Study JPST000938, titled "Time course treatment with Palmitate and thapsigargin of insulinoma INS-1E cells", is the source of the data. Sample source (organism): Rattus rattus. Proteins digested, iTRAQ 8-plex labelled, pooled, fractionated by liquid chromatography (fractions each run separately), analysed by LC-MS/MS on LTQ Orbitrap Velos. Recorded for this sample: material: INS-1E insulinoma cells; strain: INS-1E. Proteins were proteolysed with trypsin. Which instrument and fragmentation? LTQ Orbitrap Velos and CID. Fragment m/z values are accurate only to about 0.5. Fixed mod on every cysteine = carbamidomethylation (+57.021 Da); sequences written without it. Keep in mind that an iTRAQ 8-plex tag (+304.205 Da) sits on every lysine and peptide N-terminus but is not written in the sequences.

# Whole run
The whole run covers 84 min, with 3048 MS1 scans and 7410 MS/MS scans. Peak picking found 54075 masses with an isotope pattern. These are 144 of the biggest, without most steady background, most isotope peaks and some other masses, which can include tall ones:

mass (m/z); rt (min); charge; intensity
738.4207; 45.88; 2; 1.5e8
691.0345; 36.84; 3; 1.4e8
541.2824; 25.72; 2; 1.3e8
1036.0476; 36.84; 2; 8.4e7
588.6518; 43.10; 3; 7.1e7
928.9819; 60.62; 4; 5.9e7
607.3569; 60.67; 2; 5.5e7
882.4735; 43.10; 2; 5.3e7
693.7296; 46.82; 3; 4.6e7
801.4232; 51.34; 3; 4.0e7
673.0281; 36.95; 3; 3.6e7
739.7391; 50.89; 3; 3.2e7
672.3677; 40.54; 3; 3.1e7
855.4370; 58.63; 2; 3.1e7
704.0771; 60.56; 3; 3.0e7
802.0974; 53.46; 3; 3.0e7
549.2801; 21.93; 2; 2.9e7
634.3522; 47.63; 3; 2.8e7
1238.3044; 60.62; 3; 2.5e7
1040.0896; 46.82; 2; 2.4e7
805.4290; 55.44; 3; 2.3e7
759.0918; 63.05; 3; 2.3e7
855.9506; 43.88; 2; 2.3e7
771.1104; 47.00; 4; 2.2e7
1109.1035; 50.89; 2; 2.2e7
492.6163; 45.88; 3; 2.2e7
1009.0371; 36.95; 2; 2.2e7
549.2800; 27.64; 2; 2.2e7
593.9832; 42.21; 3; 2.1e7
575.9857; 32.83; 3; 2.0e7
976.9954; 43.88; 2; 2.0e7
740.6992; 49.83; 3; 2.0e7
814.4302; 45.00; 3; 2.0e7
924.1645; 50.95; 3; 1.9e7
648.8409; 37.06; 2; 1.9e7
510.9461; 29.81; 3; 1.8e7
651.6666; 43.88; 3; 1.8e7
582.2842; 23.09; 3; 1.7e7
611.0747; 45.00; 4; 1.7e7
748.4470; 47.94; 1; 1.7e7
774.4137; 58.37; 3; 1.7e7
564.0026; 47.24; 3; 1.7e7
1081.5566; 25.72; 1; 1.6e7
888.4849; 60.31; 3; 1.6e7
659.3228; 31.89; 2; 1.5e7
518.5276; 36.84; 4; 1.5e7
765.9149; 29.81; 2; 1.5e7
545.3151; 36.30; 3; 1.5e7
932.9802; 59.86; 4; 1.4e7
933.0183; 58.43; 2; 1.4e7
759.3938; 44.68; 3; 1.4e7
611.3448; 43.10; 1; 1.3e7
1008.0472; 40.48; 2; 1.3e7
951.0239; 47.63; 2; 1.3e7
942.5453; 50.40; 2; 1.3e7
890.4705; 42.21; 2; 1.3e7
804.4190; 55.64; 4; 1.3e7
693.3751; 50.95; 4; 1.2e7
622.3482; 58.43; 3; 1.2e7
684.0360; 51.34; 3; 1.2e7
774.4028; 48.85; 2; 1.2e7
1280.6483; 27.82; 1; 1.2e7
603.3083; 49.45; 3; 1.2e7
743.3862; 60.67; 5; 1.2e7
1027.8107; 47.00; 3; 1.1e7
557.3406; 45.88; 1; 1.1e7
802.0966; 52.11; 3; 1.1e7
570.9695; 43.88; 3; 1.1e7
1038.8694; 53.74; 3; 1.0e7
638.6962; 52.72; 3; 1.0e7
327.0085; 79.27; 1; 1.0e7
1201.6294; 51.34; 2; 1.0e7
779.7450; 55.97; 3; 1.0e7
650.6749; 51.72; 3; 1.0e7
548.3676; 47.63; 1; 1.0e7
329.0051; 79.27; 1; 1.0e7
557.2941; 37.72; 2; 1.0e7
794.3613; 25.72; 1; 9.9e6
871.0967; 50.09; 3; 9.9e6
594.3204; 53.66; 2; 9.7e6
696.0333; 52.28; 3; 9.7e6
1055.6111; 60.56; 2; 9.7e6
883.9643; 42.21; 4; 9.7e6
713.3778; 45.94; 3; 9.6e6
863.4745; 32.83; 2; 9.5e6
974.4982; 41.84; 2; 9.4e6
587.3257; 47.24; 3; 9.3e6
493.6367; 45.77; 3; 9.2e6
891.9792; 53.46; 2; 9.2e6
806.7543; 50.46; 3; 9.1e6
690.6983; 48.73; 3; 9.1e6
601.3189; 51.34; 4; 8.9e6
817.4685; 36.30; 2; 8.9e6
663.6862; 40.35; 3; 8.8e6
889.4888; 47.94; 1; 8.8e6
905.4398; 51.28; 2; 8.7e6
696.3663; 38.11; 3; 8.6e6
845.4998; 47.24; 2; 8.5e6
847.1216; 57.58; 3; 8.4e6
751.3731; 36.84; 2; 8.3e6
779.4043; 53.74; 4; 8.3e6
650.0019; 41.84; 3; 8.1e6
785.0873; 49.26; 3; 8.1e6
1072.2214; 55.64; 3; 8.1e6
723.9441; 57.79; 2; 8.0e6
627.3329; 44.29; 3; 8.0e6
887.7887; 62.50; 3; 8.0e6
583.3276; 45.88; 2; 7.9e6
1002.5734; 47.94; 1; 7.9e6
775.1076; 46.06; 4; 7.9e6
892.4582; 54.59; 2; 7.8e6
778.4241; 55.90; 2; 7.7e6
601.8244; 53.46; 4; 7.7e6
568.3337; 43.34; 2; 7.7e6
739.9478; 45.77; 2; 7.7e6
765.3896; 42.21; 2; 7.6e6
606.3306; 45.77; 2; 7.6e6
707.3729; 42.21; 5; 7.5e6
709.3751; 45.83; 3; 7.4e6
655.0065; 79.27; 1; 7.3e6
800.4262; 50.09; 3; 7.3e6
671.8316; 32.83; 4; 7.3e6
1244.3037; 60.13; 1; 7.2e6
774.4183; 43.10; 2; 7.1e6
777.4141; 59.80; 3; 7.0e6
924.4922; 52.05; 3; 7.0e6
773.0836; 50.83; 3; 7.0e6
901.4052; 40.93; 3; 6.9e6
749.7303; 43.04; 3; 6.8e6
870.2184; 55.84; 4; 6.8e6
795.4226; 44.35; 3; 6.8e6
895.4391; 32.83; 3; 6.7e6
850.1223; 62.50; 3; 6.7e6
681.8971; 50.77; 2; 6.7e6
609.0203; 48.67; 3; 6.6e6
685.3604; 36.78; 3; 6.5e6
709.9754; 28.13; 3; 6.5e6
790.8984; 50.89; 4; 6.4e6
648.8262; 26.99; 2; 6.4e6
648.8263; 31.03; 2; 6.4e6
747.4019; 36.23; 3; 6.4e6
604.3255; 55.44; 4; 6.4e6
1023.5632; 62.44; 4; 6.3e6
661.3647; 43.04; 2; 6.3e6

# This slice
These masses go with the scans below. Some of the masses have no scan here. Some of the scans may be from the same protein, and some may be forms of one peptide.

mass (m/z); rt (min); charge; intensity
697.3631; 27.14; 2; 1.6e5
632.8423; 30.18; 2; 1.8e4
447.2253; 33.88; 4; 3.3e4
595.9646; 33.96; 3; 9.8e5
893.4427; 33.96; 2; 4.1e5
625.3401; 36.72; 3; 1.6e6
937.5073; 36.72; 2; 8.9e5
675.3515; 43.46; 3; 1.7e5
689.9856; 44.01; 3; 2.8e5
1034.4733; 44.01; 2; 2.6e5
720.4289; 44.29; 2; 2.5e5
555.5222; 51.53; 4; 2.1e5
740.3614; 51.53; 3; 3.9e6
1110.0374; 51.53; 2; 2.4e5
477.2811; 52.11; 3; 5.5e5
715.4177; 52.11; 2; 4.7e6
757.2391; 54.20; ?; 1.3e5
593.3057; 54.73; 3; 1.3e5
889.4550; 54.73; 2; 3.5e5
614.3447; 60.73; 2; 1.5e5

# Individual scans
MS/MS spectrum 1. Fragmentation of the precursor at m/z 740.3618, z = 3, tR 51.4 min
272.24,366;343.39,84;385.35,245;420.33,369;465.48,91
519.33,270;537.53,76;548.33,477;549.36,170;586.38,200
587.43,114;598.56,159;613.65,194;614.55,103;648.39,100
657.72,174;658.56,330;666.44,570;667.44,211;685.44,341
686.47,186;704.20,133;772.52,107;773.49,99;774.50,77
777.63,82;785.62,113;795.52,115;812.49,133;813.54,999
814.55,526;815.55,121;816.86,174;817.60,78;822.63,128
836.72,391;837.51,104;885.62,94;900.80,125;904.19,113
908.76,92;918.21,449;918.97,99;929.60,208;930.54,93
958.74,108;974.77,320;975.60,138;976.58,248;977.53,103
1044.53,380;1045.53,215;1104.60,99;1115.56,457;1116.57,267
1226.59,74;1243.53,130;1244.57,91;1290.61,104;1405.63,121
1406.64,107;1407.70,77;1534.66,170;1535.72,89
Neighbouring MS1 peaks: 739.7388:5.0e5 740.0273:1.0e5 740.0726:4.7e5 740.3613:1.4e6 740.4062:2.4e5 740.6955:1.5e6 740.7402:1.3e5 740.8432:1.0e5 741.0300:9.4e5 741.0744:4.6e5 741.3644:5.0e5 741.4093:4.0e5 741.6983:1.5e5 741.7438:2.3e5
Peak assignments: {"272.24": "y2 +PR", "385.35": "y3 +I", "548.33": "y4 +Y", "685.44": "y5 +H", "929.60": "y7 +DE", "465.48": "y7^2", "1044.53": "y8 +D", "1115.56": "y9 +A", "1243.53": "y10 +Q", "704.20": "y11^2 +Y", "777.63": "y12^2 +F", "900.80": "y14^2 +VF", "420.33": "b1 +D", "519.33": "b2 +V", "666.44": "b3 +F", "813.54": "b4 +F", "976.58": "b5 +Y", "1104.60": "b6 +Q", "1290.61": "b8 +AD", "1405.63": "b9 +D", "1534.66": "b10 +E", "836.72": "b11^2 +H", "918.21": "b12^2 +Y", "974.77": "b13^2 +I", "1226.59": "y10-NH3", "648.39": "b3-H2O", "795.52": "b4-H2O", "549.36": "y4 iso1", "686.47": "y5 iso1", "930.54": "y7 iso1", "977.53": "b5 iso1", "1045.53": "y8 iso1", "1116.57": "y9 iso1", "1244.57": "y10 iso1", "1535.72": "b10 iso1"}
Putative peptide: DVFFYQADDEHYIPR, almost certain, 99%
Protein: Tubulin gamma-1 chain (Tubg1, P83888, Rattus norvegicus)

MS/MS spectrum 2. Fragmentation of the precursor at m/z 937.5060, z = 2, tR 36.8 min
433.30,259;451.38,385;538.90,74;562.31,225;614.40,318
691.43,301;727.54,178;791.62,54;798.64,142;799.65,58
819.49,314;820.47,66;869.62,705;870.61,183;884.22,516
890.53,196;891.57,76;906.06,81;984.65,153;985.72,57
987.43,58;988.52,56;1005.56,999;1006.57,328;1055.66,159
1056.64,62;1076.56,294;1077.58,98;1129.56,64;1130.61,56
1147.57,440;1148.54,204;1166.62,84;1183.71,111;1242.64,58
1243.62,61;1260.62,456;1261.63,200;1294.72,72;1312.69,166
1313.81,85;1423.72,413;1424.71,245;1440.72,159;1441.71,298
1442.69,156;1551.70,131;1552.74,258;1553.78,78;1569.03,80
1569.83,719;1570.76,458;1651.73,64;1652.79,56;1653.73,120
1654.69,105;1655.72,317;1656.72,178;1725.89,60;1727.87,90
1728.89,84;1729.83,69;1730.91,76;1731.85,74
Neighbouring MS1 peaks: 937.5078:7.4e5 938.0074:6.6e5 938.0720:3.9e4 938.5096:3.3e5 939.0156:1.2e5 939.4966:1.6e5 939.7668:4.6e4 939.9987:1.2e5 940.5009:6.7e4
Peak assignments: {"451.38": "y1 +K", "614.40": "y2 +Y", "727.54": "y3 +L", "798.64": "y4 +A", "869.62": "y5 +A", "984.65": "y6 +D", "1055.66": "y7 +A", "1183.71": "y8 +Q", "1312.69": "y9 +E", "1441.71": "y10 +E", "433.30": "b1 +Q", "562.31": "b2 +E", "691.43": "b3 +E", "819.49": "b4 +Q", "890.53": "b5 +A", "1005.56": "b6 +D", "1076.56": "b7 +A", "1147.57": "b8 +A", "1260.62": "b9 +L", "1423.72": "b10 +Y", "1166.62": "y8-NH3", "1294.72": "y9-H2O", "987.43": "b6-H2O", "1129.56": "b8-H2O", "1242.64": "b9-H2O", "1243.62": "b9-NH3", "799.65": "y4 iso1", "820.47": "b4 iso1", "870.61": "y5 iso1", "891.57": "b5 iso1", "985.72": "y6 iso1", "1006.57": "b6 iso1", "1056.64": "y7 iso1", "1077.58": "b7 iso1", "1148.54": "b8 iso1", "1261.63": "b9 iso1", "1313.81": "y9 iso1", "1424.71": "b10 iso1", "1442.69": "y10 iso1"}
Putative peptide: QEEQADAALYK, almost certain, 99%
Protein: Mast/stem cell growth factor receptor (Kit, Q63116, Rattus norvegicus)

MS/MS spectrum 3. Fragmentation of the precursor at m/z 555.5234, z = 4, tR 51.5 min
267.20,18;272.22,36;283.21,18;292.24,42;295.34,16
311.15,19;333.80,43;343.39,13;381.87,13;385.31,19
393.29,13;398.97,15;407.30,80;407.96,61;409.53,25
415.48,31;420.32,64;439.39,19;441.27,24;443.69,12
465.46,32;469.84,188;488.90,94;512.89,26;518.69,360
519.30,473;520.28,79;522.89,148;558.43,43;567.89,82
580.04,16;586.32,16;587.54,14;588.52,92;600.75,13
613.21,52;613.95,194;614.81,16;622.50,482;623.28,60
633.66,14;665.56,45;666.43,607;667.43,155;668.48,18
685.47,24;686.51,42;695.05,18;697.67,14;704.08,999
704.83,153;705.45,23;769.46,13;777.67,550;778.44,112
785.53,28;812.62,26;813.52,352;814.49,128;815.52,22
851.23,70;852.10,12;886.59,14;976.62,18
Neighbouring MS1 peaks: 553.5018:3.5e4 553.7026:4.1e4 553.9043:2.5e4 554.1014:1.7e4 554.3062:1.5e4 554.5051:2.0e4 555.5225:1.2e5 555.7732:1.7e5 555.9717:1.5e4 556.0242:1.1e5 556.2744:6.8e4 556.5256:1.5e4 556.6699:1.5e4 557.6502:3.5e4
Same neutral mass as scan 1, in a different charge state and at about the same time. The peaks in common include scan 1's b2, b3, b4, y2, y5, y7^2, y11^2 and y12^2.
Peak assignments: {"272.22": "y2 +PR", "685.47": "y5 +HYI", "814.49": "y6 +E", "465.46": "y7^2 +D", "522.89": "y8^2 +D", "558.43": "y9^2 +A", "622.50": "y10^2 +Q", "704.08": "y11^2 +Y", "469.84": "y11^3", "777.67": "y12^2 +F", "518.69": "y12^3", "851.23": "y13^2 +F", "567.89": "y13^3", "420.32": "b1 +D", "519.30": "b2 +V", "666.43": "b3 +F", "813.52": "b4 +F", "488.90": "b5^2 +Y", "588.52": "b7^2 +QA", "785.53": "a4", "520.28": "b2 iso1", "815.52": "y6 iso1"}
Putative peptide: DVFFYQADDEHYIPR, almost certain, 99%
Protein: Tubulin gamma-1 chain (Tubg1, P83888, Rattus norvegicus)

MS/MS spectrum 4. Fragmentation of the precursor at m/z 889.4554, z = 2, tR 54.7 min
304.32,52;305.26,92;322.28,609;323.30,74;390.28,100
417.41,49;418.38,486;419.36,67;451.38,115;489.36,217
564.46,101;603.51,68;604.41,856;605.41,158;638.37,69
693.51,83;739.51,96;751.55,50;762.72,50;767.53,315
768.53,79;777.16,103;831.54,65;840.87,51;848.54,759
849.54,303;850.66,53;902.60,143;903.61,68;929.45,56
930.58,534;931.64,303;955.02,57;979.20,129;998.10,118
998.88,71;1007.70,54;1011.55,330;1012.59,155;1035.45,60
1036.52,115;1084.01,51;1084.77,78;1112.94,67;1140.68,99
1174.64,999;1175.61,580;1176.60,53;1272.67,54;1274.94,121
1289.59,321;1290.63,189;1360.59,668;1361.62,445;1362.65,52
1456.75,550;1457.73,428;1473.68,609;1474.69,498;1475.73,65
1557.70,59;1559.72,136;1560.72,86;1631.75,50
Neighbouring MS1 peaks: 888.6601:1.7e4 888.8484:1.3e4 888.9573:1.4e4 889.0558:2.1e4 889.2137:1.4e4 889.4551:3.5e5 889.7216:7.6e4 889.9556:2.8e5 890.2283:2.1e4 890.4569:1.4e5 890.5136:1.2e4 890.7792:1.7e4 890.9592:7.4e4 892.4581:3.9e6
Peak assignments: {"322.28": "y2 +FR", "638.37": "y5 +NSD", "751.55": "y6 +I", "848.54": "y7 +P", "1011.55": "y8 +Y", "1174.64": "y9 +Y", "1289.59": "y10 +D", "1360.59": "y11 +A", "418.38": "b1 +L", "489.36": "b2 +A", "604.41": "b3 +D", "767.53": "b4 +Y", "930.58": "b5 +Y", "1140.68": "b7 +PI", "1456.75": "b10 +NSD", "304.32": "y2-H2O", "305.26": "y2-NH3", "831.54": "y7-NH3", "1272.67": "y10-NH3", "390.28": "a1", "739.51": "a4", "902.60": "a5", "605.41": "b3 iso1", "768.53": "b4 iso1", "849.54": "y7 iso1", "931.64": "b5 iso1", "1012.59": "y8 iso1", "1175.61": "y9 iso1", "1290.63": "y10 iso1", "1361.62": "y11 iso1", "1457.73": "b10 iso1"}
Putative peptide: LADYYPINSDFR, almost certain, 99%
Protein: Electrogenic sodium bicarbonate cotransporter 1 (Slc4a4, Q9JI66, Rattus norvegicus)

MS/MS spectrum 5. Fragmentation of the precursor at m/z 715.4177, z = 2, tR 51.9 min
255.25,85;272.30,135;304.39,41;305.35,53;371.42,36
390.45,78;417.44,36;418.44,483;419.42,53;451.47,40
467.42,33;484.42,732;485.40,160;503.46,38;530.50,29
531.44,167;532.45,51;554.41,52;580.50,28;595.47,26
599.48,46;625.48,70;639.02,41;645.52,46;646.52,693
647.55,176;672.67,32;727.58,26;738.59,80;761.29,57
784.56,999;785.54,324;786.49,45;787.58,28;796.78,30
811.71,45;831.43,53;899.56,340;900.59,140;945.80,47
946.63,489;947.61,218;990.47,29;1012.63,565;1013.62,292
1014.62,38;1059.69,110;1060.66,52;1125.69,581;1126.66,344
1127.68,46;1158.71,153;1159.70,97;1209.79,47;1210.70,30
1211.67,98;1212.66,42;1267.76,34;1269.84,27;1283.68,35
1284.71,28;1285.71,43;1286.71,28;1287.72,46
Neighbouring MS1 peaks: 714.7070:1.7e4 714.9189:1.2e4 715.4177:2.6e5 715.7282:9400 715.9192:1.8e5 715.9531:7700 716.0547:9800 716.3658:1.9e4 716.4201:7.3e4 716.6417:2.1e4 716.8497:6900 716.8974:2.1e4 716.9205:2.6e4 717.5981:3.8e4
Peak assignments: {"272.30": "y2 +PR", "371.42": "y3 +V", "484.42": "y4 +L", "599.48": "y5 +D", "727.58": "y6 +Q", "784.56": "y7 +G", "899.56": "y8 +D", "1012.63": "y9 +L", "418.44": "b1 +L", "531.44": "b2 +L", "646.52": "b3 +D", "831.43": "b5 +GQ", "946.63": "b6 +D", "1059.69": "b7 +L", "1158.71": "b8 +V", "255.25": "y2-NH3", "467.42": "y4-NH3", "390.45": "a1", "503.46": "a2", "419.42": "b1 iso1", "485.40": "y4 iso1", "532.45": "b2 iso1", "647.55": "b3 iso1", "785.54": "y7 iso1", "900.59": "y8 iso1", "947.61": "b6 iso1", "1013.62": "y9 iso1", "1060.66": "b7 iso1", "1159.70": "b8 iso1"}
Putative peptide: LLDGQDLVPR, almost certain, 99%
Protein: Protein FAM234A (Fam234a, Q5M7W6, Rattus norvegicus)

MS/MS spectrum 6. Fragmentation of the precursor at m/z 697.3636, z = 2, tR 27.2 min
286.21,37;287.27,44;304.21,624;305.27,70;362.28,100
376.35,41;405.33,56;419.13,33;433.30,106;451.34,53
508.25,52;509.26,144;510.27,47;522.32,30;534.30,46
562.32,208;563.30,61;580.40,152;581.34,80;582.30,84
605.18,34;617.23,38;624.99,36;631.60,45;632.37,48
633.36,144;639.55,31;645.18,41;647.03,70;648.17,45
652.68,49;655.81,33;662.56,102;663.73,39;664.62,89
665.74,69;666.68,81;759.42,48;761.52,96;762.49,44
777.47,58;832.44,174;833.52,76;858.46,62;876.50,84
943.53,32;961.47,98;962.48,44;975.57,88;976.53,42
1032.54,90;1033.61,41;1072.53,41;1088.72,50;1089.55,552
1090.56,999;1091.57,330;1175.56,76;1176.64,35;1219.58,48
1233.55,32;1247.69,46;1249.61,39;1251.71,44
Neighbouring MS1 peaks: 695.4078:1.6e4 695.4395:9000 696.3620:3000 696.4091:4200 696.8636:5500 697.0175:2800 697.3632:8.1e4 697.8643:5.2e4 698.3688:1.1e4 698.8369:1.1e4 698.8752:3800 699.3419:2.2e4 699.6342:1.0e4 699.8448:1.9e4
Peak assignments: {"304.21": "y2 +ER", "419.13": "y3 +D", "761.52": "y7", "832.44": "y8 +A", "961.47": "y9 +E", "1032.54": "y10 +A", "362.28": "b1 +G", "433.30": "b2 +A", "562.32": "b3 +E", "633.36": "b4 +A", "777.47": "b6 +GS", "876.50": "b7 +V", "975.57": "b8 +V", "1090.56": "b9 +D", "1219.58": "b10 +E", "286.21": "y2-H2O", "943.53": "y9-H2O", "759.42": "b6-H2O", "858.46": "b7-H2O", "1072.53": "b9-H2O", "405.33": "a2", "534.30": "a3", "563.30": "b3 iso1", "762.49": "y7 iso1", "833.52": "y8 iso1", "962.48": "y9 iso1", "976.53": "b8 iso1", "1033.61": "y10 iso1", "1091.57": "b9 iso1"}
Putative peptide: GAEAGSVVDER, almost certain, 99%
Protein: Ribitol-5-phosphate transferase (Fkrp, Q4KLJ4, Rattus norvegicus)

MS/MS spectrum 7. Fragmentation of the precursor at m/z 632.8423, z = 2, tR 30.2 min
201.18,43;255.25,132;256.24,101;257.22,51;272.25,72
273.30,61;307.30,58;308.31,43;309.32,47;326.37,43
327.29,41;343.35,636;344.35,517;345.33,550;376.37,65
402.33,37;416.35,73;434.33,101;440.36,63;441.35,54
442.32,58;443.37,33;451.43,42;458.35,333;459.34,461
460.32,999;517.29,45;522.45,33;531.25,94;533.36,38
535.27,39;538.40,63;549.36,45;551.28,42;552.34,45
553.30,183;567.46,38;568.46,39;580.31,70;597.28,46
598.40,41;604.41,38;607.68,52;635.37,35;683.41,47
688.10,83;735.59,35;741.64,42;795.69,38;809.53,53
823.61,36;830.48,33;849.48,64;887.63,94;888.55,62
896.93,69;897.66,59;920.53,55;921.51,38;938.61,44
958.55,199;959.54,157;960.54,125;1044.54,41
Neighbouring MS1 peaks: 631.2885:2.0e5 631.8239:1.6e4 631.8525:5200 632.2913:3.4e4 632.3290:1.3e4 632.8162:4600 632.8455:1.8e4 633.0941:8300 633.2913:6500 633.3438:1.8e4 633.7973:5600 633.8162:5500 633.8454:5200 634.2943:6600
Peak assignments: none
Putative peptide: unassigned

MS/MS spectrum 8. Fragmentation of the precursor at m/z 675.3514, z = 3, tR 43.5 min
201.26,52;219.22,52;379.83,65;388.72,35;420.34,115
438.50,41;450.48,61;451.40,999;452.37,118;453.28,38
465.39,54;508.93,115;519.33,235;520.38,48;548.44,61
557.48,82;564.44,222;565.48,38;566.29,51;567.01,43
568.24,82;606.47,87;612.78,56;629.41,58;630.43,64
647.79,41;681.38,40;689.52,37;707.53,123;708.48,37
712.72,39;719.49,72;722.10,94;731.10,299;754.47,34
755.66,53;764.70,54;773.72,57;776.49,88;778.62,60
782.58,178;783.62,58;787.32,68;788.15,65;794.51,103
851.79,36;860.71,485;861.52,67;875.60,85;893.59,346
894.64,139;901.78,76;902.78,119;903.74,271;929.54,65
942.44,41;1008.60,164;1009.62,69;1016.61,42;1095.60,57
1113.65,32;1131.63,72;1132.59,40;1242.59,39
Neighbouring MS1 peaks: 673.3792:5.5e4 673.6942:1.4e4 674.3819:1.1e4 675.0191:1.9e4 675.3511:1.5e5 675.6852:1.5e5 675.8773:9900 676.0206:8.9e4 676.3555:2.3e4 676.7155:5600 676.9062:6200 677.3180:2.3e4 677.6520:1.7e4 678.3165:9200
Peak assignments: {"451.40": "y1 +K", "564.44": "y2 +I", "782.58": "y3 +W(+31.99)", "929.54": "y4 +M(+15.99)", "465.39": "y4^2", "1016.61": "y5 +S", "508.93": "y5^2", "1131.63": "y6 +D", "566.29": "y6^2", "420.34": "b1 +D", "519.33": "b2 +V", "606.47": "b3 +S", "707.53": "b4 +T", "794.51": "b5 +S", "893.59": "b6 +V", "1008.60": "b7 +D", "1095.60": "b8 +S", "548.44": "b8^2", "1242.59": "b9 +M(+15.99)", "731.10": "b10^2 +W(+31.99)", "1113.65": "y6-H2O", "557.48": "y6-H2O^2", "689.52": "b4-H2O", "776.49": "b5-H2O", "875.60": "b6-H2O", "722.10": "b10-H2O^2", "452.37": "y1 iso1", "520.38": "b2 iso1", "565.48": "y2 iso1", "708.48": "b4 iso1", "783.62": "y3 iso1", "894.64": "b6 iso1", "1009.62": "b7 iso1", "1132.59": "y6 iso1"}
Putative peptide: DVSTSVDSM(+15.99)W(+31.99)IK, highly likely, 90%
Protein: Mast/stem cell growth factor receptor (Kit, Q63116, Rattus norvegicus)

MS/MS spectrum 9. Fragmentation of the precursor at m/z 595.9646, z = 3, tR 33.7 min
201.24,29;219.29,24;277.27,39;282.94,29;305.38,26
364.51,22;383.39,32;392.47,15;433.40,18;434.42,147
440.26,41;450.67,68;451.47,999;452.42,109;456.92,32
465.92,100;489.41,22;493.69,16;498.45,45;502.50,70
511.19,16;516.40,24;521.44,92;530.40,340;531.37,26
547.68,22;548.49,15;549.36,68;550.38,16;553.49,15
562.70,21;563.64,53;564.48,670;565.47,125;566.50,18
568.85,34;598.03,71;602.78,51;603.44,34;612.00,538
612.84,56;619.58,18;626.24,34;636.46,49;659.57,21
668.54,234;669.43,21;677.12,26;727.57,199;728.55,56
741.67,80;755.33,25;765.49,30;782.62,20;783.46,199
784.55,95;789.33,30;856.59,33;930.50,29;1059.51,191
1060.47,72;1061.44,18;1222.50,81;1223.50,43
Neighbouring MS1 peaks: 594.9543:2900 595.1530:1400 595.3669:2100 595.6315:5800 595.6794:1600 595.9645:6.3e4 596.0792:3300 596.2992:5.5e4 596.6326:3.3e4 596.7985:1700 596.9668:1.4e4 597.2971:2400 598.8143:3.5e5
Peak assignments: {"451.47": "y1 +K", "564.48": "y2 +L", "282.94": "y2^2", "727.57": "y3 +Y", "364.51": "y3^2", "856.59": "y4 +E", "502.50": "y5^2 +M(+15.99)", "677.12": "y8^2 +DSM(+15.99)", "549.36": "b2 +ED", "636.46": "b3 +S", "783.46": "b4 +M(+15.99)", "930.50": "b5 +M(+15.99)", "465.92": "b5^2", "1059.51": "b6 +E", "530.40": "b6^2", "1222.50": "b7 +Y", "612.00": "b7^2", "668.54": "b8^2 +L", "433.40": "y1-H2O", "765.49": "b4-H2O", "383.39": "b4-H2O^2", "456.92": "b5-H2O^2", "602.78": "b7-H2O^2", "434.42": "b1 or y1-NH3", "521.44": "b6-H2O^2 or a2", "452.42": "y1 iso1", "550.38": "b2 iso1", "565.47": "y2 iso1", "728.55": "y3 iso1", "784.55": "b4 iso1", "1060.47": "b6 iso1", "1223.50": "b7 iso1"}
Putative peptide: EDSM(+15.99)M(+15.99)EYLK, almost certain, 99%
Protein: Radixin (Rdx, Q5PQK5, Rattus norvegicus)

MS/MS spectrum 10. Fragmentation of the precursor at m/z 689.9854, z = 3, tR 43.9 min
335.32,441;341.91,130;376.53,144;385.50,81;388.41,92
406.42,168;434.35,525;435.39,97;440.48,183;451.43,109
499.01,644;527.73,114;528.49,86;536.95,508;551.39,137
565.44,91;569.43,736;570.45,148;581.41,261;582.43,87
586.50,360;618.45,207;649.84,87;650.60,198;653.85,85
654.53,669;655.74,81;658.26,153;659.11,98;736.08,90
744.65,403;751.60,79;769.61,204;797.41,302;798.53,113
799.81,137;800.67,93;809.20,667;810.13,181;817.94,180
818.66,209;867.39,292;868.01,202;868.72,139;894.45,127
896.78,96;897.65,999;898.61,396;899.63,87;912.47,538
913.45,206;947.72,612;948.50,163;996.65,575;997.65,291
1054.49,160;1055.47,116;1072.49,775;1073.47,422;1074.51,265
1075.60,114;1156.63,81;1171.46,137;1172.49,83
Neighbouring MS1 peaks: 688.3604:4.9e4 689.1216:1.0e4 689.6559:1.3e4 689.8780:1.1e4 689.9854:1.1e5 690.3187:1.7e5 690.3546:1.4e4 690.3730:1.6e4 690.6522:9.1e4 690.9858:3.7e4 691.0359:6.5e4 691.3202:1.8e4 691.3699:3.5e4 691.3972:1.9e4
Peak assignments: {"335.32": "y2 +CR", "434.35": "y3 +V", "581.41": "y4 +M(+15.99)", "797.41": "y6 +DT", "912.47": "y7 +D", "1072.49": "y8 +C", "536.95": "y8^2", "586.50": "y9^2 +V", "650.60": "y10^2 +Q", "406.42": "b1 +T", "569.43": "b2 +Y", "769.61": "b4 +IS", "897.65": "b5 +Q", "996.65": "b6 +V", "1156.63": "b7 +C", "744.65": "b10^2 +DDT", "817.94": "b11^2 +M(+15.99)", "947.72": "b13^2 +VC", "551.39": "b2-H2O", "751.60": "b4-H2O", "809.20": "b11-H2O^2", "654.53": "a3", "341.91": "y5^2 or b3^2", "435.39": "y3 iso1", "570.45": "b2 iso1", "582.43": "y4 iso1", "798.53": "y6 iso1", "898.61": "b5 iso1", "913.45": "y7 iso1", "997.65": "b6 iso1", "1073.47": "y8 iso1"}
Putative peptide: TYISQVCDDTM(+15.99)VCR, almost certain, 99%
Protein: Armadillo repeat-containing X-linked protein 1 (Armcx1, Q5U310, Rattus norvegicus)

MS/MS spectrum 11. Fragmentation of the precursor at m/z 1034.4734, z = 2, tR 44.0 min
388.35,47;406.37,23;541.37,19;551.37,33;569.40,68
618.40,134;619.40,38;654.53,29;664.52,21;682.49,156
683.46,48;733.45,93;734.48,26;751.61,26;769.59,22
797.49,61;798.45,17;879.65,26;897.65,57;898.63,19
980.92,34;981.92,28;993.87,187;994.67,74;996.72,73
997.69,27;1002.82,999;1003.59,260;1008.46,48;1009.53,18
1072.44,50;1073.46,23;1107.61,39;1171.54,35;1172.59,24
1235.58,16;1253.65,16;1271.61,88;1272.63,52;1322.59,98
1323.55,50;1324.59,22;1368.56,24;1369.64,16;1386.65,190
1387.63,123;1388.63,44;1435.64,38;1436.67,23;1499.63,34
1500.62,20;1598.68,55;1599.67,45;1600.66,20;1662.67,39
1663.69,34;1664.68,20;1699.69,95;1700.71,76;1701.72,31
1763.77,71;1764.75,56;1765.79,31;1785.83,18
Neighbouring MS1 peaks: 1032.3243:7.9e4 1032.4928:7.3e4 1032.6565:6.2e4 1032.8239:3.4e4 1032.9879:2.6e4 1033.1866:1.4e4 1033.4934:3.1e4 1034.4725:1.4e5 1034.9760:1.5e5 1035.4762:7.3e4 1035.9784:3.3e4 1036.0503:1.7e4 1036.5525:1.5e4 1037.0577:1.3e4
The same neutral mass as scan 10, at another charge and at about the same time. Shared peaks include scan 10's b1, b2, b4, b5, b6, y6 and y8.
Peak assignments: {"797.49": "y6", "1072.44": "y8 +CD", "1171.54": "y9 +V", "1499.63": "y12 +ISQ", "1662.67": "y13 +Y", "406.37": "b1 +T", "569.40": "b2 +Y", "769.59": "b4 +IS", "897.65": "b5 +Q", "996.72": "b6 +V", "1271.61": "b8 +CD", "551.37": "b2-H2O", "751.61": "b4-H2O", "879.65": "b5-H2O", "1253.65": "b8-H2O", "541.37": "a2", "654.53": "a3", "682.49": "b3 or y5", "1386.65": "y11 or b9", "798.45": "y6 iso1", "898.63": "b5 iso1", "997.69": "b6 iso1", "1073.46": "y8 iso1", "1172.59": "y9 iso1", "1272.63": "b8 iso1", "1500.62": "y12 iso1", "1663.69": "y13 iso1"}
Putative peptide: TYISQVCDDTM(+15.99)VCR, almost certain, 99%
Protein: Armadillo repeat-containing X-linked protein 1 (Armcx1, Q5U310, Rattus norvegicus)

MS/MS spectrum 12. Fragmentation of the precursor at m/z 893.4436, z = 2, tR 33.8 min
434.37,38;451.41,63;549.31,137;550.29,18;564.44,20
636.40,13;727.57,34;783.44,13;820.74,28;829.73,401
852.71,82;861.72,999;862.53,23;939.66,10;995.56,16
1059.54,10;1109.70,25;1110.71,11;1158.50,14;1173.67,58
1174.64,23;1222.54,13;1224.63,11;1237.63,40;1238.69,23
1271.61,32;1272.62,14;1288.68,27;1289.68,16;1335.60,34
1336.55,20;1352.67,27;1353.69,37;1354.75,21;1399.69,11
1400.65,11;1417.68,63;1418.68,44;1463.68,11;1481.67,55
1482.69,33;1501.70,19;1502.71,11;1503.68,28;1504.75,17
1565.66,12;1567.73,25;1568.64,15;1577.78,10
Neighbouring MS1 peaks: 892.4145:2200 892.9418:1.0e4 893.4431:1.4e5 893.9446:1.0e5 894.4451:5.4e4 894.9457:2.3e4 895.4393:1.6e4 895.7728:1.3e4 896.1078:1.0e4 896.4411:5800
The same neutral mass as scan 9, at another charge and at about the same time. The peaks in common include scan 9's b2, b7, y1, y2 and y3.
Peak assignments: {"451.41": "y1 +K", "564.44": "y2 +L", "727.57": "y3 +Y", "1237.63": "y7", "1352.67": "y8 +D", "549.31": "b2 +ED", "1222.54": "b7", "550.29": "b2 iso1", "1238.69": "y7 iso1"}
Putative peptide: EDSM(+15.99)M(+15.99)EYLK, highly likely, 90%
Protein: Radixin (Rdx, Q5PQK5, Rattus norvegicus)

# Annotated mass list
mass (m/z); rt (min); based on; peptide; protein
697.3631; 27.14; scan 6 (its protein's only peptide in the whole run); GAEAGSVVDER; Fkrp (rests on one peptide)
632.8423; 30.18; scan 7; unknown; -
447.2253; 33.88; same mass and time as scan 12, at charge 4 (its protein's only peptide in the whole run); EDSM(+15.99)M(+15.99)EYLK; Rdx (rests on one peptide)
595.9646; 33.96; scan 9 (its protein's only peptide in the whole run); EDSM(+15.99)M(+15.99)EYLK; Rdx (rests on one peptide)
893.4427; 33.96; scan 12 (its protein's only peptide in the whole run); EDSM(+15.99)M(+15.99)EYLK; Rdx (rests on one peptide)
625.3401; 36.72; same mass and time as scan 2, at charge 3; QEEQADAALYK; Kit
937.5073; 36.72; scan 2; QEEQADAALYK; Kit
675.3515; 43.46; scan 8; DVSTSVDSM(+15.99)W(+31.99)IK; Kit
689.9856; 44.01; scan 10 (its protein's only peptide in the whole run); TYISQVCDDTM(+15.99)VCR; Armcx1 (rests on one peptide)
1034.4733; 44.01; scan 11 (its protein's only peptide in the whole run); TYISQVCDDTM(+15.99)VCR; Armcx1 (rests on one peptide)
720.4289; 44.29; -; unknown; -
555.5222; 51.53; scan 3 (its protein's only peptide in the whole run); DVFFYQADDEHYIPR; Tubg1 (rests on one peptide)
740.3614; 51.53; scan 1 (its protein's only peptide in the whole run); DVFFYQADDEHYIPR; Tubg1 (rests on one peptide)
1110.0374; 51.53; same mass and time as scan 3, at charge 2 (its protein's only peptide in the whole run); DVFFYQADDEHYIPR; Tubg1 (rests on one peptide)
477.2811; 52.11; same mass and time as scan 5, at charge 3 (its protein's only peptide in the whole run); LLDGQDLVPR; Fam234a (rests on one peptide)
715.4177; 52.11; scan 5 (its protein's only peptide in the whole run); LLDGQDLVPR; Fam234a (rests on one peptide)
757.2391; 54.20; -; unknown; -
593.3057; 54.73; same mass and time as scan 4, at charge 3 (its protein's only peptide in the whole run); LADYYPINSDFR; Slc4a4 (rests on one peptide)
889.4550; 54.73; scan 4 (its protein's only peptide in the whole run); LADYYPINSDFR; Slc4a4 (rests on one peptide)
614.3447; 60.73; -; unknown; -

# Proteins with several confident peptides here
- Scans 2 and 8: 2 peptides of Mast/stem cell growth factor receptor (Kit, Q63116, Rattus norvegicus). These scans cover residues 237-248 and 696-706 of its 978 residues.